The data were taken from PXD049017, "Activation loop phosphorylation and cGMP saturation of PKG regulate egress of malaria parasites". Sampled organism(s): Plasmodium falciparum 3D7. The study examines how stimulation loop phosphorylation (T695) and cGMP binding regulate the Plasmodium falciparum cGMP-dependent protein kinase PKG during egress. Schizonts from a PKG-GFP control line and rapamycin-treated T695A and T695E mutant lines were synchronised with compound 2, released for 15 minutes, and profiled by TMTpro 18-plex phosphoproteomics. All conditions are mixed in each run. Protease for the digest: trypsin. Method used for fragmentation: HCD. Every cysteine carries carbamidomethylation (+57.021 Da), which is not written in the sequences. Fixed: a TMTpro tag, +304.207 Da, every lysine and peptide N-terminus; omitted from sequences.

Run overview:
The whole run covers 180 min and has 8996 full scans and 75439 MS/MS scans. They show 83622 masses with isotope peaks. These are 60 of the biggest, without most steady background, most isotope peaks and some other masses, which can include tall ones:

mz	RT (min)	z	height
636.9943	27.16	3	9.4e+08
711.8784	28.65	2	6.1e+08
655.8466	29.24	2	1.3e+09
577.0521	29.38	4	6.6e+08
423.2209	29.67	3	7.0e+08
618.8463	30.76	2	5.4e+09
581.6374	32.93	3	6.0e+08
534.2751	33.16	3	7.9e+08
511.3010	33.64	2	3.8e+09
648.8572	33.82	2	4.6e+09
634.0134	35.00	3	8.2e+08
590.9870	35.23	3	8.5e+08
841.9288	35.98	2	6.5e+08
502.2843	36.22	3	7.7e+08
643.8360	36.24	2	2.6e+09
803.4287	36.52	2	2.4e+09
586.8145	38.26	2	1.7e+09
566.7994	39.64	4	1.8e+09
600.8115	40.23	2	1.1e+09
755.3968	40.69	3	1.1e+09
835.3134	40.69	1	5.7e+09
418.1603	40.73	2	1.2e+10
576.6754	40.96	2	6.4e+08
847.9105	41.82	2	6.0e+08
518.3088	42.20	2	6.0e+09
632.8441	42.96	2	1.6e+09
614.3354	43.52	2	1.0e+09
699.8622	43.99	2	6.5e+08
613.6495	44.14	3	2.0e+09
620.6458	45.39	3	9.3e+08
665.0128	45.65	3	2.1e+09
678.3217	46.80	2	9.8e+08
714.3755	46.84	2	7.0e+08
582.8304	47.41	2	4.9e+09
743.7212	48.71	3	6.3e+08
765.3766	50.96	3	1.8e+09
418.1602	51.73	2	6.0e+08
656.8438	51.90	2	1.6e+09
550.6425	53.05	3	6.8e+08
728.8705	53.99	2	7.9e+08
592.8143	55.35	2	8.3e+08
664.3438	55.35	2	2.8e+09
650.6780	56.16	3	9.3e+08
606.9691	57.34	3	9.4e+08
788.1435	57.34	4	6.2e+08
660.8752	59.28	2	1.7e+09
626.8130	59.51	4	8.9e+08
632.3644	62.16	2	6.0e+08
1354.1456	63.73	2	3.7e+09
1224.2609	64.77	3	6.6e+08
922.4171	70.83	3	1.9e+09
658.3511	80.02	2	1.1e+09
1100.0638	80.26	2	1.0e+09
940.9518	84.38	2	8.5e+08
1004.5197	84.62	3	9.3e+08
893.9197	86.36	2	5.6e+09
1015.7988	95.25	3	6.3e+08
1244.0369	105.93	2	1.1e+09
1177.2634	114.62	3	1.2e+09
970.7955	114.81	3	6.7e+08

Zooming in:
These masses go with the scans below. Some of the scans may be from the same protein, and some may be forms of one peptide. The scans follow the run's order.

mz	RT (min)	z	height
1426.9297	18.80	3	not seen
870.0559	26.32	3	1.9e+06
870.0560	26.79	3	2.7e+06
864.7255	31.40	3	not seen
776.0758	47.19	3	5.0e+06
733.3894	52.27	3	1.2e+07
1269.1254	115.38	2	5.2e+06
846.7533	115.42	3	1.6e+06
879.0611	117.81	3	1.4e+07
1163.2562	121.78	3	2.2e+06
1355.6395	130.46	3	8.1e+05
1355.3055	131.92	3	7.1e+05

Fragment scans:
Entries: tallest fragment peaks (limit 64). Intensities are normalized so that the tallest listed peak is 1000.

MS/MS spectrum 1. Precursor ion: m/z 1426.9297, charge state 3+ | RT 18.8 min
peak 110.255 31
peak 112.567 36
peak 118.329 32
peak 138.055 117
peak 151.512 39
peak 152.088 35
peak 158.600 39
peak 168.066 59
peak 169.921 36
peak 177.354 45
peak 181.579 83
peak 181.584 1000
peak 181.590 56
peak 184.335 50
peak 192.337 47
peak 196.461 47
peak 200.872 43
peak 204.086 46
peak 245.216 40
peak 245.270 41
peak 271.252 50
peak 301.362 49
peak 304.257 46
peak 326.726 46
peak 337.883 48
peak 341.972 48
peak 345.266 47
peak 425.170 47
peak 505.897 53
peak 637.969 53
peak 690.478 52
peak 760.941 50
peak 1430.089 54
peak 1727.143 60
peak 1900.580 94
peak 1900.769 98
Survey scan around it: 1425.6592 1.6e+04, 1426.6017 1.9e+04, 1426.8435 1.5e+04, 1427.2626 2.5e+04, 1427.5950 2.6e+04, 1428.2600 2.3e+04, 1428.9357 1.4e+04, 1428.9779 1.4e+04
Ions assigned: none made
Possible peptides: none found

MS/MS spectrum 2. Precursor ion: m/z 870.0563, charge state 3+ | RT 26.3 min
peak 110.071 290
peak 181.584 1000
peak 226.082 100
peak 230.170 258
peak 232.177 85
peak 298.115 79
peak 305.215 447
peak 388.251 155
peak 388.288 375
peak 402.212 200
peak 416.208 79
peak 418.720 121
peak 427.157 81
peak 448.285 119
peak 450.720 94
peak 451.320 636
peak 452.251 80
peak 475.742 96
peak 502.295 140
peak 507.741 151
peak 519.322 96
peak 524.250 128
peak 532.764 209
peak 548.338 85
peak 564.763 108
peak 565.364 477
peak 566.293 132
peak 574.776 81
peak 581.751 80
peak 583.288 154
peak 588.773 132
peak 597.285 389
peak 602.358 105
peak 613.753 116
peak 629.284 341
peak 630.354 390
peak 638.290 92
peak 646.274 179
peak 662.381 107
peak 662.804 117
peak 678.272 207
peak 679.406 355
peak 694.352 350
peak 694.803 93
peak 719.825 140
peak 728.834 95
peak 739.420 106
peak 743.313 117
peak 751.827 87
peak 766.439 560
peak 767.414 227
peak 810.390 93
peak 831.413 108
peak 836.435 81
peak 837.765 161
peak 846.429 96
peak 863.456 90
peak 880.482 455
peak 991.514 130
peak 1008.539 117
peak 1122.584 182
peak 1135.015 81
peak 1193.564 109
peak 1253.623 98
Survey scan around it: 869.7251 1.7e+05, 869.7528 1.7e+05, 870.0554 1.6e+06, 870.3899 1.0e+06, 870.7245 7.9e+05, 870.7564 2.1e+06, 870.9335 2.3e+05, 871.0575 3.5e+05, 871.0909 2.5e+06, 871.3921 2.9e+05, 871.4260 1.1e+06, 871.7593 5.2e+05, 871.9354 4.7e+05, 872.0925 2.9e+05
Ions assigned:
451.320	y1+ +K
565.364	y2+ +N
679.406	y3+ +N
766.439	y4+ +S
880.482	y5+ +N
1008.539	y6+ +Q
1122.584	y7+ +N
1253.623	y8+ +M
452.251	b1+ +M[Oxidation]
566.293	b2+ +N
694.352	b3+ +Q
831.413	b4+ +H
416.208	b4++
613.753	b7++ +S[Phospho]NN
678.272	b8++ +E
548.338	y2-NH3+
662.381	y3-NH3+
863.456	y5-NH3+
991.514	y6-NH3+
502.295	b2-CH4SO+
630.354	b3-CH4SO+
767.414	b4-CH4SO+
450.720	b5-H3PO4++
507.741	b6-H3PO4++
564.763	b7-H3PO4++
629.284	b8-H3PO4++
694.803	b9-H3PO4++
751.827	b10-H3PO4++
110.071	imm(H)
305.215	intact tag
Possible peptides:
- M[Oxidation]NQHS[Phospho]NNEMNQNSNNK - very high
Source protein: DNA-directed RNA polymerase III subunit RPC3 (PF3D7_1145800, Q8IHR0)

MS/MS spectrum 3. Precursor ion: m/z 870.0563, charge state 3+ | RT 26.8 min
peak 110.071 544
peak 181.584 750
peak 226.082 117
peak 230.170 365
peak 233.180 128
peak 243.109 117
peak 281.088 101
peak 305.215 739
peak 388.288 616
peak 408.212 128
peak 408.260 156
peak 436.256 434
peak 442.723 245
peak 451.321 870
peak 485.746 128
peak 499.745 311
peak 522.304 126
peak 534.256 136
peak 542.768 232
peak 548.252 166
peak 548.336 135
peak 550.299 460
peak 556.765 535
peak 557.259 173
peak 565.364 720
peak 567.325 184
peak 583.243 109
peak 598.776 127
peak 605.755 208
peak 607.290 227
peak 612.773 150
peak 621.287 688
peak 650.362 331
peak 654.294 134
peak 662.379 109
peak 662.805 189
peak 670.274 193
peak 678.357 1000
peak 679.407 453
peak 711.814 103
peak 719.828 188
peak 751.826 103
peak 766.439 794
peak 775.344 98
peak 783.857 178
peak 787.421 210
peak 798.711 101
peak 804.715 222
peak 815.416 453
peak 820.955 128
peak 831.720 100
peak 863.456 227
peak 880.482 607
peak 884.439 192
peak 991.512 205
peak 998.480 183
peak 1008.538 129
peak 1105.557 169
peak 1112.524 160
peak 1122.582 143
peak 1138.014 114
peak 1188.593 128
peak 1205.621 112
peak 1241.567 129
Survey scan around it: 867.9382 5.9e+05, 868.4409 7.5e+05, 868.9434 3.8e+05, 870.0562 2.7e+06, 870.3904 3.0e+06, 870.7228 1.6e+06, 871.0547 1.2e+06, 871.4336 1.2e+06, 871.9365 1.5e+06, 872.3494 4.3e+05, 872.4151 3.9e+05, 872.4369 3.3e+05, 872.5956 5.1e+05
Same precursor as scan 2 and at about the same time. A modification may sit on another residue here, which would move the fragments between the two sites. The peaks in common include scan 2's y1+, y2+, y3+, y4+, y5+, y6+ and y7+.
Ions assigned:
451.321	y1+ +K
565.364	y2+ +N
679.407	y3+ +N
766.439	y4+ +S
880.482	y5+ +N
1008.538	y6+ +Q
1122.582	y7+ +N
436.256	b1+ +M
550.299	b2+ +N
678.357	b3+ +Q
815.416	b4+ +H
408.212	b4++
605.755	b7++ +S[Phospho]NN
670.274	b8++ +E
548.336	y2-NH3+
662.379	y3-NH3+
863.456	y5-NH3+
991.512	y6-NH3+
1105.557	y7-NH3+
1205.621	y8-CH4SO+
884.439	b5-H3PO4+
442.723	b5-H3PO4++
998.480	b6-H3PO4+
499.745	b6-H3PO4++
1112.524	b7-H3PO4+
556.765	b7-H3PO4++
1241.567	b8-H3PO4+
621.287	b8-H3PO4++
751.826	b10-H3PO4++
408.260	a1+
522.304	a2+
650.362	a3+
787.421	a4+
243.109	internal NQ
110.071	imm(H)
305.215	intact tag
Possible peptides:
- MNQHS[Phospho]NNEM[Oxidation]NQNSNNK - very high
Source protein: DNA-directed RNA polymerase III subunit RPC3 (PF3D7_1145800, Q8IHR0)

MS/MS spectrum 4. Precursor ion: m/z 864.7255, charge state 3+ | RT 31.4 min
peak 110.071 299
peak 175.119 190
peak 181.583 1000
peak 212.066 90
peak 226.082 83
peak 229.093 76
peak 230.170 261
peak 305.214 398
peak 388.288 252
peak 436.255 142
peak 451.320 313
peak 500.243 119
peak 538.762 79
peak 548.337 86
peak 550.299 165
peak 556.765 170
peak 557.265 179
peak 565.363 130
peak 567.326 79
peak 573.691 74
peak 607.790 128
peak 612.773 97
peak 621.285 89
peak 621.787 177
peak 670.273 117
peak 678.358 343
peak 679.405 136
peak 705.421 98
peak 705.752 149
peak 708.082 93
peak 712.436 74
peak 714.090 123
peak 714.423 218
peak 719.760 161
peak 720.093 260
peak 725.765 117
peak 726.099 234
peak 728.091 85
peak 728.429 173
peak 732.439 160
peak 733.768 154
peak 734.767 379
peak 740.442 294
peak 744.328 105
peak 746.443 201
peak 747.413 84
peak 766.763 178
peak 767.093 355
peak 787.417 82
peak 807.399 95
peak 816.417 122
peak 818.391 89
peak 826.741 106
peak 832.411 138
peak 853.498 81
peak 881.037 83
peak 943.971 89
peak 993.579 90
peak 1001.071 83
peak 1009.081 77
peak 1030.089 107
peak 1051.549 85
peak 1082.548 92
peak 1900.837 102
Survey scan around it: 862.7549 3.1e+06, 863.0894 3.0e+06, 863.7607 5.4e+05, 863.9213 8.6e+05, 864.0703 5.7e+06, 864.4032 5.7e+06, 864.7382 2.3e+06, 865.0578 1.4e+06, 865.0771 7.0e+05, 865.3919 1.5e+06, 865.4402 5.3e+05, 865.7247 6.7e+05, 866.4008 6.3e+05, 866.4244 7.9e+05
Relative to scan 2, this peptide measures about 15.99 Da lighter. Recurring here: scan 2's y1+, y2+ and y3+. Moved by the same mass, divided by the ion's charge: that scan's b1+ to 436.255, b2+ to 550.299, b3+ to 678.358, b8++ to 670.273.
Ions assigned:
451.320	y1+ +K
565.363	y2+ +N
679.405	y3+ +N
436.255	b1+ +M
550.299	b2+ +N
678.358	b3+ +Q
670.273	b8++
548.337	y2-NH3+
556.765	b7-H3PO4++
621.285	b8-H3PO4++
110.071	imm(H)
305.214	intact tag
557.265	b7-H3PO4++ isotope
Possible peptides:
- MNQHS[Phospho]NNEMNQNSNNK - very high
Source protein: DNA-directed RNA polymerase III subunit RPC3 (PF3D7_1145800, Q8IHR0)

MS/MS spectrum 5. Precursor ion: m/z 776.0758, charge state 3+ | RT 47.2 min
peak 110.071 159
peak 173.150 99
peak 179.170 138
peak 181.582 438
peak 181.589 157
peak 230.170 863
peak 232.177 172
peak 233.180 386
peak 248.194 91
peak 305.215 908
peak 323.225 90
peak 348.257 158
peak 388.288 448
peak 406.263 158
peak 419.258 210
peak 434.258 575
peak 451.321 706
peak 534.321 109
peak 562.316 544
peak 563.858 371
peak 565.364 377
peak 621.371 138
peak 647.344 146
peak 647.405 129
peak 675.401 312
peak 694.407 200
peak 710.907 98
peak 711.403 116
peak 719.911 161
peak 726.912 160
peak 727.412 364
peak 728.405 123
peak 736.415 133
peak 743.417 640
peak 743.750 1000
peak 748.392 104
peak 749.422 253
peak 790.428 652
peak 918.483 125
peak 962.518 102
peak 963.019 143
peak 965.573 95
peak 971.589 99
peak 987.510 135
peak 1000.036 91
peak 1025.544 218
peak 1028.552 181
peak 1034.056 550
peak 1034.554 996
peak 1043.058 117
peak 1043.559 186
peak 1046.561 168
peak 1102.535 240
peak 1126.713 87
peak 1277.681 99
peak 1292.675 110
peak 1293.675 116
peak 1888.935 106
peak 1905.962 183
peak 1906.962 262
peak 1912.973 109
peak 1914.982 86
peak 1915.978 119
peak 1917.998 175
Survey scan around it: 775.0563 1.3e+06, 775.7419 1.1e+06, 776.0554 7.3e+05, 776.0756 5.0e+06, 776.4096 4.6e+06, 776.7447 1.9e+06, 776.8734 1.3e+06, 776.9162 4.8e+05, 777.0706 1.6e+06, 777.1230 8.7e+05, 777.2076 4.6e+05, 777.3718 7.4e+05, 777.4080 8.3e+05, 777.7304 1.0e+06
Ions assigned:
451.321	y1+ +K
565.364	y2+ +N
694.407	y3+ +E
1126.713	y4+ +K
563.858	y4++
621.371	y5++ +D
434.258	b1+ +E
562.316	b2+ +Q
675.401	b3+ +I
790.428	b4+ +D
918.483	b5+ +Q
719.911	y7-H3PO4++
987.510	b6-H3PO4+
1102.535	b7-H3PO4+
406.263	a1+
534.321	a2+
647.405	a3+
743.417	precursor-H3PO4+++
305.215	intact tag
743.750	precursor-H3PO4+++ isotope
Possible peptides:
- EQIDQS[Phospho]DKENK - very high
Source protein: Uncharacterized protein (PF3D7_1231200, Q8I5A8)

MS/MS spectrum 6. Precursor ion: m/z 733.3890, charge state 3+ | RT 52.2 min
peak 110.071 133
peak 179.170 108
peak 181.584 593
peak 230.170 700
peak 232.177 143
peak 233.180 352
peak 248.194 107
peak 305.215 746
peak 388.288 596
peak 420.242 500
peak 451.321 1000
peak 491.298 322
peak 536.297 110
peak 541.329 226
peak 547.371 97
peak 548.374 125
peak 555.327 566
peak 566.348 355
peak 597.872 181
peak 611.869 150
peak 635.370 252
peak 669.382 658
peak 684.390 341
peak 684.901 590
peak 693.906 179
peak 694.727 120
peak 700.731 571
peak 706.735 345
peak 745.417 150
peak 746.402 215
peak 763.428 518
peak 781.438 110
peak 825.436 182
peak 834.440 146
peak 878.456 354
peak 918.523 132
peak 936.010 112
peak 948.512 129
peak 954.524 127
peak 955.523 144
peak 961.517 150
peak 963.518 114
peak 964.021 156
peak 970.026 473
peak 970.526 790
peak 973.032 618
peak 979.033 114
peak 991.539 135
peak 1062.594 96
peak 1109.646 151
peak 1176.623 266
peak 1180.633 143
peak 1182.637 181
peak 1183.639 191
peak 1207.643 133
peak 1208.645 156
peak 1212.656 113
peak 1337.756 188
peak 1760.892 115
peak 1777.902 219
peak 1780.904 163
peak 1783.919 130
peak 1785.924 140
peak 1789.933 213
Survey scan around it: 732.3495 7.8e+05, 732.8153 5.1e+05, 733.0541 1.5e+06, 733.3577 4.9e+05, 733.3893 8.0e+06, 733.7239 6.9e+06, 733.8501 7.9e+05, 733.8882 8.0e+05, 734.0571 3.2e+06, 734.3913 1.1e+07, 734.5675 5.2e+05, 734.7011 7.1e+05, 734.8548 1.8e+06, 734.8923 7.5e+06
Ions assigned:
451.321	y1+ +K
566.348	y2+ +D
420.242	b1+ +D
491.298	b3++ +KE
1109.646	b4+ +Q
555.327	b4++
611.869	b5++ +I
1337.756	b6+ +D
669.382	b6++
635.370	y3-H3PO4+
763.428	y4-H3PO4+
878.456	y5-H3PO4+
991.539	y6-H3PO4+
825.436	b9-H3PO4++
700.731	precursor-H3PO4+++
305.215	intact tag
Possible peptides:
- DKEQIDQS[Phospho]DK - very high
Source protein: Uncharacterized protein (PF3D7_1231200, Q8I5A8)

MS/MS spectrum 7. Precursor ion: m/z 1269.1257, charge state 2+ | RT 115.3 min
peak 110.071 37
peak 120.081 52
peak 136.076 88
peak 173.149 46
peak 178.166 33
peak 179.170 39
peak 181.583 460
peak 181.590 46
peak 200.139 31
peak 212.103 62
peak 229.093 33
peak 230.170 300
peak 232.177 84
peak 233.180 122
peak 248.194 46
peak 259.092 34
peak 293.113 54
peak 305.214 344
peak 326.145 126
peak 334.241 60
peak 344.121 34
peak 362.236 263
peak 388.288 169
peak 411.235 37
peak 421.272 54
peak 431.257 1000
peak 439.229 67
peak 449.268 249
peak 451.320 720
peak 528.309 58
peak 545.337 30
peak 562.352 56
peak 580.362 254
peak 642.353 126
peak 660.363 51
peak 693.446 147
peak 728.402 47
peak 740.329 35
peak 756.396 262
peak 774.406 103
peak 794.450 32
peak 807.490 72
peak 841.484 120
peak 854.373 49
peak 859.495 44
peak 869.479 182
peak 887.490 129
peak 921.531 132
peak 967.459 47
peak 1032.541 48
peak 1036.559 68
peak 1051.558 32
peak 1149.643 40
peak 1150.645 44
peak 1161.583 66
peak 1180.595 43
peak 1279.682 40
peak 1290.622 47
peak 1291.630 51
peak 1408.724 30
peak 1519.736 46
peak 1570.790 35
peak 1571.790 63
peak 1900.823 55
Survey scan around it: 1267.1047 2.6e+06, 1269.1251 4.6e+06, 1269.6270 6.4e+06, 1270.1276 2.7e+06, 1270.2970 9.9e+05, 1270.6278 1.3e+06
Ions assigned:
451.320	y1+ +K
580.362	y2+ +E
693.446	y3+ +L
807.490	y4+ +N
921.531	y5+ +N
1036.559	y6+ +D
1149.643	y7+ +L
1570.790	y10+ +YEE
362.236	b1+ +G
740.329	b4+ +S[Phospho]PN
854.373	b5+ +N
967.459	b6+ +I
562.352	y2-H2O+
431.257	b2-H3PO4+
528.309	b3-H3PO4+
642.353	b4-H3PO4+
756.396	b5-H3PO4+
869.479	b6-H3PO4+
1032.541	b7-H3PO4+
1161.583	b8-H3PO4+
1290.622	b9-H3PO4+
334.241	a1+
212.103	internal PN
229.093	internal NN
259.092	internal EE
293.113	internal YE
326.145	internal PNN
344.121	internal DNN
439.229	internal PNNI
136.076	imm(Y)
305.214	intact tag
1150.645	y7+ isotope
1291.630	b9-H3PO4+ isotope
1571.790	y10+ isotope
Possible peptides:
- GS[Phospho]PNNIYEELDNNLEK - very high
Source protein: GRIP and coiled-coil domain-containing protein (PF3D7_0305200, O97237)

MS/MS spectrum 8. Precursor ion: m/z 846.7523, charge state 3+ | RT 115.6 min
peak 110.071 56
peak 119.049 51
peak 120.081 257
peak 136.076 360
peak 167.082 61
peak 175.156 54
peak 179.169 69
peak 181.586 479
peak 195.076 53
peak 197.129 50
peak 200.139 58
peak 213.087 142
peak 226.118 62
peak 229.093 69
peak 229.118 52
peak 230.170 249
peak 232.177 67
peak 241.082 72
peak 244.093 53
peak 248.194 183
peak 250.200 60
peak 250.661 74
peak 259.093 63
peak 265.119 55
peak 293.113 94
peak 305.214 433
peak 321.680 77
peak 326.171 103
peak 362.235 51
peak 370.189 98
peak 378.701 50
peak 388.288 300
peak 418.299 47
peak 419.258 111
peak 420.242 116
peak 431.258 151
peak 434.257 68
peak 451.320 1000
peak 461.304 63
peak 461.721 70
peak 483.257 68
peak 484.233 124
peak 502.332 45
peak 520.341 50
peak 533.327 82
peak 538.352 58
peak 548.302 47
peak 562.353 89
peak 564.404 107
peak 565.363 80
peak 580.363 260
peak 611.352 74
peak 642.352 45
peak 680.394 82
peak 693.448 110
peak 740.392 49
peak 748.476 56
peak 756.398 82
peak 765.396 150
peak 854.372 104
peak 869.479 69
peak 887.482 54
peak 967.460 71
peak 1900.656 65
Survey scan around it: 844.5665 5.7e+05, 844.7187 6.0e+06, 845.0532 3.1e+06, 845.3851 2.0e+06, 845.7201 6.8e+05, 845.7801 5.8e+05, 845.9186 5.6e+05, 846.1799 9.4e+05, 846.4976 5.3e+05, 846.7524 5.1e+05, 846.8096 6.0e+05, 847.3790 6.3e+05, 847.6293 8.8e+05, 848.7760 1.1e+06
Ions assigned:
451.320	y1+ +K
580.363	y2+ +E
693.448	y3+ +L
362.235	b1+ +G
854.372	b5+
967.460	b6+ +I
562.353	y2-H2O+
431.258	b2-H3PO4+
642.352	b4-H3PO4+
756.398	b5-H3PO4+
869.479	b6-H3PO4+
136.076	imm(Y)
305.214	intact tag
Possible peptides:
- GS[Phospho]PNNIYEELDNNLEK isolated at M+1 - high
Source protein: GRIP and coiled-coil domain-containing protein (PF3D7_0305200, O97237)

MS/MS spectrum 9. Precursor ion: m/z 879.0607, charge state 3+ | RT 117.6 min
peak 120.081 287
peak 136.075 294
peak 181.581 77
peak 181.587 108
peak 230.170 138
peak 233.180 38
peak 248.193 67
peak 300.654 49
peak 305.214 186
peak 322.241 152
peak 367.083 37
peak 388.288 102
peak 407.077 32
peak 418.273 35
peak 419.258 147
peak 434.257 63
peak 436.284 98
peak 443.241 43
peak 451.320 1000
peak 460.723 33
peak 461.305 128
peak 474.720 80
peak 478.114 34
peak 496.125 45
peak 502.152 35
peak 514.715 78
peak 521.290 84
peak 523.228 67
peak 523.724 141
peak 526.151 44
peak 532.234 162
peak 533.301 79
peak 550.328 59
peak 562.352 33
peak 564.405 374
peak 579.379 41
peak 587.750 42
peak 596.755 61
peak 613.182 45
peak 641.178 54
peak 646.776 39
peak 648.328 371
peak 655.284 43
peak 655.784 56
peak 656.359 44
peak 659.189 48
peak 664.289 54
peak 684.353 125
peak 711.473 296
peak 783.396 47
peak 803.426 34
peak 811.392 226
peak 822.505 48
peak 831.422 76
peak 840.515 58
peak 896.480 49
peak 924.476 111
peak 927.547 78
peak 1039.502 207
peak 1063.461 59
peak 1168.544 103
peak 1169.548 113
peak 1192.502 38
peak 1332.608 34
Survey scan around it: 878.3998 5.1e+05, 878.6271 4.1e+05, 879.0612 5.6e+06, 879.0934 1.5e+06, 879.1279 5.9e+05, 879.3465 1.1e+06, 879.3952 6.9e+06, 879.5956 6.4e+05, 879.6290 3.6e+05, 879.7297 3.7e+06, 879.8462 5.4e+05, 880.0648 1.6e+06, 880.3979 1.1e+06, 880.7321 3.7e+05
Ions assigned: none made
Possible peptides: no confident match

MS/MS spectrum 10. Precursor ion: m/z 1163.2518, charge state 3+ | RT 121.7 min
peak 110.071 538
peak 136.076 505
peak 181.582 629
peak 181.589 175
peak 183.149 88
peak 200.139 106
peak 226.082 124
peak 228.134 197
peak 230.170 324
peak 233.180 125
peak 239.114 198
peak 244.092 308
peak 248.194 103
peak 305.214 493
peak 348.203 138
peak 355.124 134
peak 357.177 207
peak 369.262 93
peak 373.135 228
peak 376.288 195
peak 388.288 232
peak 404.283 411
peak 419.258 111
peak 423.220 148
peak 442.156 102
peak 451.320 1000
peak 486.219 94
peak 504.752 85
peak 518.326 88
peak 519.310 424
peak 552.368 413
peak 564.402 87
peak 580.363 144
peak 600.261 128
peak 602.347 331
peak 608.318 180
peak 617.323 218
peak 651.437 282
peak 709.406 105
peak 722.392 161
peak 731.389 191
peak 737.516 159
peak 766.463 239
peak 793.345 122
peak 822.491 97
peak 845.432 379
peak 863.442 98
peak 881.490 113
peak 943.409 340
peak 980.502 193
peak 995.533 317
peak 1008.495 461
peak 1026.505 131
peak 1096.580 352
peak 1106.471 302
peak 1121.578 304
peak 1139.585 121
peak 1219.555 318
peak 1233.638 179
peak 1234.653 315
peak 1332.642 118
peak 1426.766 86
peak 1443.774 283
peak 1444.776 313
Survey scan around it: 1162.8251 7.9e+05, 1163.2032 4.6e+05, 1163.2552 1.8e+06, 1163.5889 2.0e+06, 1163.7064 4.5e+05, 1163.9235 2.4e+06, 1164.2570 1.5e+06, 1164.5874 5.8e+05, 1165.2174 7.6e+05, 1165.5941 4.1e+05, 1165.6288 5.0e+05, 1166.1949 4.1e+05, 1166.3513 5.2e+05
Ions assigned:
451.320	y1+ +K
552.368	y2+ +T
651.437	y3+ +V
766.463	y4+ +D
881.490	y5+ +D
995.533	y6+ +N
1096.580	y7+ +T
1233.638	y8+ +H
617.323	y8++
1443.774	y10+ +PL
722.392	y10++
404.283	b1+ +V
519.310	b2+ +D
943.409	b5+ +T[Phospho]EN
1106.471	b6+ +Y
1219.555	b7+ +I
1332.642	b8+ +L
608.318	y8-H2O++
602.347	b3-H3PO4+
731.389	b4-H3PO4+
845.432	b5-H3PO4+
1008.495	b6-H3PO4+
1121.578	b7-H3PO4+
1234.653	b8-H3PO4+
376.288	a1+
200.139	internal LN-CO
226.082	internal EN-H2O
228.134	internal LN
239.114	internal HT
244.092	internal EN
348.203	internal PLH
355.124	internal NEE-H2O
357.177	internal LNE
373.135	internal NEE
486.219	internal LNEE
110.071	imm(H)
136.076	imm(Y)
305.214	intact tag
1444.776	y10+ isotope
Possible peptides:
- VDT[Phospho]ENYILNEENILPLHTNDDVTK - very high
Source protein: GRIP and coiled-coil domain-containing protein (PF3D7_0305200, O97237)

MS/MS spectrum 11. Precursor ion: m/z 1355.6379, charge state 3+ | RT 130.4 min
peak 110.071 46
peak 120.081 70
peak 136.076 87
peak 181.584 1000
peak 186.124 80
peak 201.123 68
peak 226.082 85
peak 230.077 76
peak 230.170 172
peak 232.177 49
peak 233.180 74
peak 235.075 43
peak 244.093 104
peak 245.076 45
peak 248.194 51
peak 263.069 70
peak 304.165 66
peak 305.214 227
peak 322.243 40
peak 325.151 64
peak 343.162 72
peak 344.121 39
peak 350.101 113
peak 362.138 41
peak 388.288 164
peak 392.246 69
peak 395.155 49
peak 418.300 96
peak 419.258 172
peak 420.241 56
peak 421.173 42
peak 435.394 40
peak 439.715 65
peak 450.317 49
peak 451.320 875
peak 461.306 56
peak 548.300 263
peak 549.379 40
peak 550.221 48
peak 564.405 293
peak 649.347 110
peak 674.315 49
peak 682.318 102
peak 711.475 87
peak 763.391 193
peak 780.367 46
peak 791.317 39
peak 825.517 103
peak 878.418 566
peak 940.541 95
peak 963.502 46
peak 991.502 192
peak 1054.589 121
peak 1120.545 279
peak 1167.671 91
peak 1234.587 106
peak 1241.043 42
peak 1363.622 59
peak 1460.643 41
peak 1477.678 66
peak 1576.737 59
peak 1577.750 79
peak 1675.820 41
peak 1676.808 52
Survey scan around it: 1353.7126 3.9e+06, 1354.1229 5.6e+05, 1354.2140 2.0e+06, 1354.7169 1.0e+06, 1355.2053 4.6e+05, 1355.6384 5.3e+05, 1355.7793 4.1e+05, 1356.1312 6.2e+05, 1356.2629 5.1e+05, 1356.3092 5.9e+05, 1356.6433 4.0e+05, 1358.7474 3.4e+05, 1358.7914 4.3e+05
Ions assigned:
451.320	y1+ +K
564.405	y2+ +I
711.475	y3+ +F
825.517	y4+ +N
940.541	y5+ +D
1054.589	y6+ +N
1167.671	y7+ +L
419.258	b1+ +N
548.300	b2+ +E
649.347	b3+ +T
763.391	b4+ +N
878.418	b5+ +D
991.502	b6+ +L
1120.545	b7+ +E
1234.587	b8+ +N
1363.622	b9+ +E
1477.678	b10+ +N
1576.737	b11+ +V
1675.820	b12+ +V
1460.643	b10-NH3+
963.502	a6+
201.123	internal VT
226.082	internal EN-H2O
230.077	internal ND
235.075	internal SM[Oxidation]
244.093	internal EN
263.069	internal M[Oxidation]D
343.162	internal NDL
344.121	internal NDN
350.101	internal SM[Oxidation]D
362.138	internal M[Oxidation]DV
120.081	imm(F)
136.076	imm(Y)
305.214	intact tag
1577.750	b11+ isotope
Possible peptides:
- NETNDLENENVVTSM[Oxidation]DVS[Phospho]YENVLNDNFIK isolated at M+1 - very low
- NETNDLENENVVTS[Phospho]M[Oxidation]DVSYENVLNDNFIK isolated at M+1 - very low
- NETNDLENENVVTSM[Oxidation]DVSY[Phospho]ENVLNDNFIK isolated at M+1 - very low
- NETNDLENENVVT[Phospho]SM[Oxidation]DVSYENVLNDNFIK isolated at M+1 - very low
The doubt is over which residue is modified.
Source protein: GRIP and coiled-coil domain-containing protein (PF3D7_0305200, O97237)

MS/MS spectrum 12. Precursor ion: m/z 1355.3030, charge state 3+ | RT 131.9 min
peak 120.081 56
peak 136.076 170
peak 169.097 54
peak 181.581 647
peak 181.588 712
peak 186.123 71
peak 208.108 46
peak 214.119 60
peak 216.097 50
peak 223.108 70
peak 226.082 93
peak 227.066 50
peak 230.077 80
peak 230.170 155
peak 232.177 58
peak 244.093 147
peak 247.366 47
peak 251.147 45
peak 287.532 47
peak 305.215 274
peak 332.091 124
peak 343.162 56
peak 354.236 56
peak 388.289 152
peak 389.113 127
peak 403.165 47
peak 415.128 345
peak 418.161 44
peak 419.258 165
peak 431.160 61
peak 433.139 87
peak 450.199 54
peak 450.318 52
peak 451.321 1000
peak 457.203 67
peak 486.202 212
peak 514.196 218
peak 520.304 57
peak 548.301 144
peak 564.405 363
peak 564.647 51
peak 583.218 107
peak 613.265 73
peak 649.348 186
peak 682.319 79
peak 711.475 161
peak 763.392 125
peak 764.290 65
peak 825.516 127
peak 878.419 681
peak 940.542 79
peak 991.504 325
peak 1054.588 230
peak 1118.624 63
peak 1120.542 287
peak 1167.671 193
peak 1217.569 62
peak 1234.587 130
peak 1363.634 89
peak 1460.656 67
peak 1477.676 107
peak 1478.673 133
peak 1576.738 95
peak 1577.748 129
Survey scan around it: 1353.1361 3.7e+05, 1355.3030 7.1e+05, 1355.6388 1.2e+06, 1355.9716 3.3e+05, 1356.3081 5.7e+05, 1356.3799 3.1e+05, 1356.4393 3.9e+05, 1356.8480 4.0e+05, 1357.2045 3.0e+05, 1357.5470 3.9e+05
Ions assigned:
451.321	y1+ +K
564.405	y2+ +I
711.475	y3+ +F
825.516	y4+ +N
940.542	y5+ +D
1054.588	y6+ +N
1167.671	y7+ +L
419.258	b1+ +N
548.301	b2+ +E
649.348	b3+ +T
763.392	b4+ +N
878.419	b5+ +D
991.504	b6+ +L
1120.542	b7+ +E
1234.587	b8+ +N
1363.634	b9+ +E
1477.676	b10+ +N
1576.738	b11+ +V
1217.569	b8-NH3+
1460.656	b10-NH3+
520.304	a2+
186.123	internal NV-CO
214.119	internal NV
216.097	internal TN
226.082	internal EN-H2O
230.077	internal ND
244.093	internal EN
343.162	internal NDL
457.203	internal NENV
120.081	imm(F)
136.076	imm(Y)
305.215	intact tag
1478.673	b10+ isotope
1577.748	b11+ isotope
Possible peptides:
- NETNDLENENVVTSM[Oxidation]DVS[Phospho]YENVLNDNFIK - very low
- NETNDLENENVVTS[Phospho]M[Oxidation]DVSYENVLNDNFIK - very low
- NETNDLENENVVT[Phospho]SM[Oxidation]DVSYENVLNDNFIK - very low
- NETNDLENENVVTSM[Oxidation]DVSY[Phospho]ENVLNDNFIK - very low
The doubt is over which residue is modified.
Source protein: GRIP and coiled-coil domain-containing protein (PF3D7_0305200, O97237)

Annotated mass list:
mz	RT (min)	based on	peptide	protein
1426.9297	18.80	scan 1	unknown	-
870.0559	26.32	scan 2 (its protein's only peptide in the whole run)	M[Oxidation]NQHS[Phospho]NNEMNQNSNNK	DNA-directed RNA polymerase III subunit RPC3 (Q8IHR0) (rests on one peptide)
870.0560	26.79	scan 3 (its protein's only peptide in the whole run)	MNQHS[Phospho]NNEM[Oxidation]NQNSNNK	DNA-directed RNA polymerase III subunit RPC3 (Q8IHR0) (rests on one peptide)
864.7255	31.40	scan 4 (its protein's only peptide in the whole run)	MNQHS[Phospho]NNEMNQNSNNK	DNA-directed RNA polymerase III subunit RPC3 (Q8IHR0) (rests on one peptide)
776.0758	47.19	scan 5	EQIDQS[Phospho]DKENK	Uncharacterized protein (Q8I5A8)
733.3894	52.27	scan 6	DKEQIDQS[Phospho]DK	Uncharacterized protein (Q8I5A8)
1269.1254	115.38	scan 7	GS[Phospho]PNNIYEELDNNLEK	PF3D7_0305200
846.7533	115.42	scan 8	GS[Phospho]PNNIYEELDNNLEK isolated at M+1	PF3D7_0305200
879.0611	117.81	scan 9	unknown	-
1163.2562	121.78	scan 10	VDT[Phospho]ENYILNEENILPLHTNDDVTK	PF3D7_0305200
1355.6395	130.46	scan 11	NETNDLENENVVTSM[Oxidation]DVS[Phospho]YENVLNDNFIK isolated at M+1 (site uncertain)	PF3D7_0305200
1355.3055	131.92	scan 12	NETNDLENENVVTSM[Oxidation]DVS[Phospho]YENVLNDNFIK (site uncertain)	PF3D7_0305200

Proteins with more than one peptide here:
- Scans 5 and 6: 2 peptides of Uncharacterized protein (PF3D7_1231200, Q8I5A8). These scans cover residues 281-293 of its 383 residues.
- Scans 7, 8, 10, 11 and 12: 3 peptides of GRIP and coiled-coil domain-containing protein (PF3D7_0305200, O97237). These scans cover residues 123-138, 155-183 and 451-474 of its 1139 residues.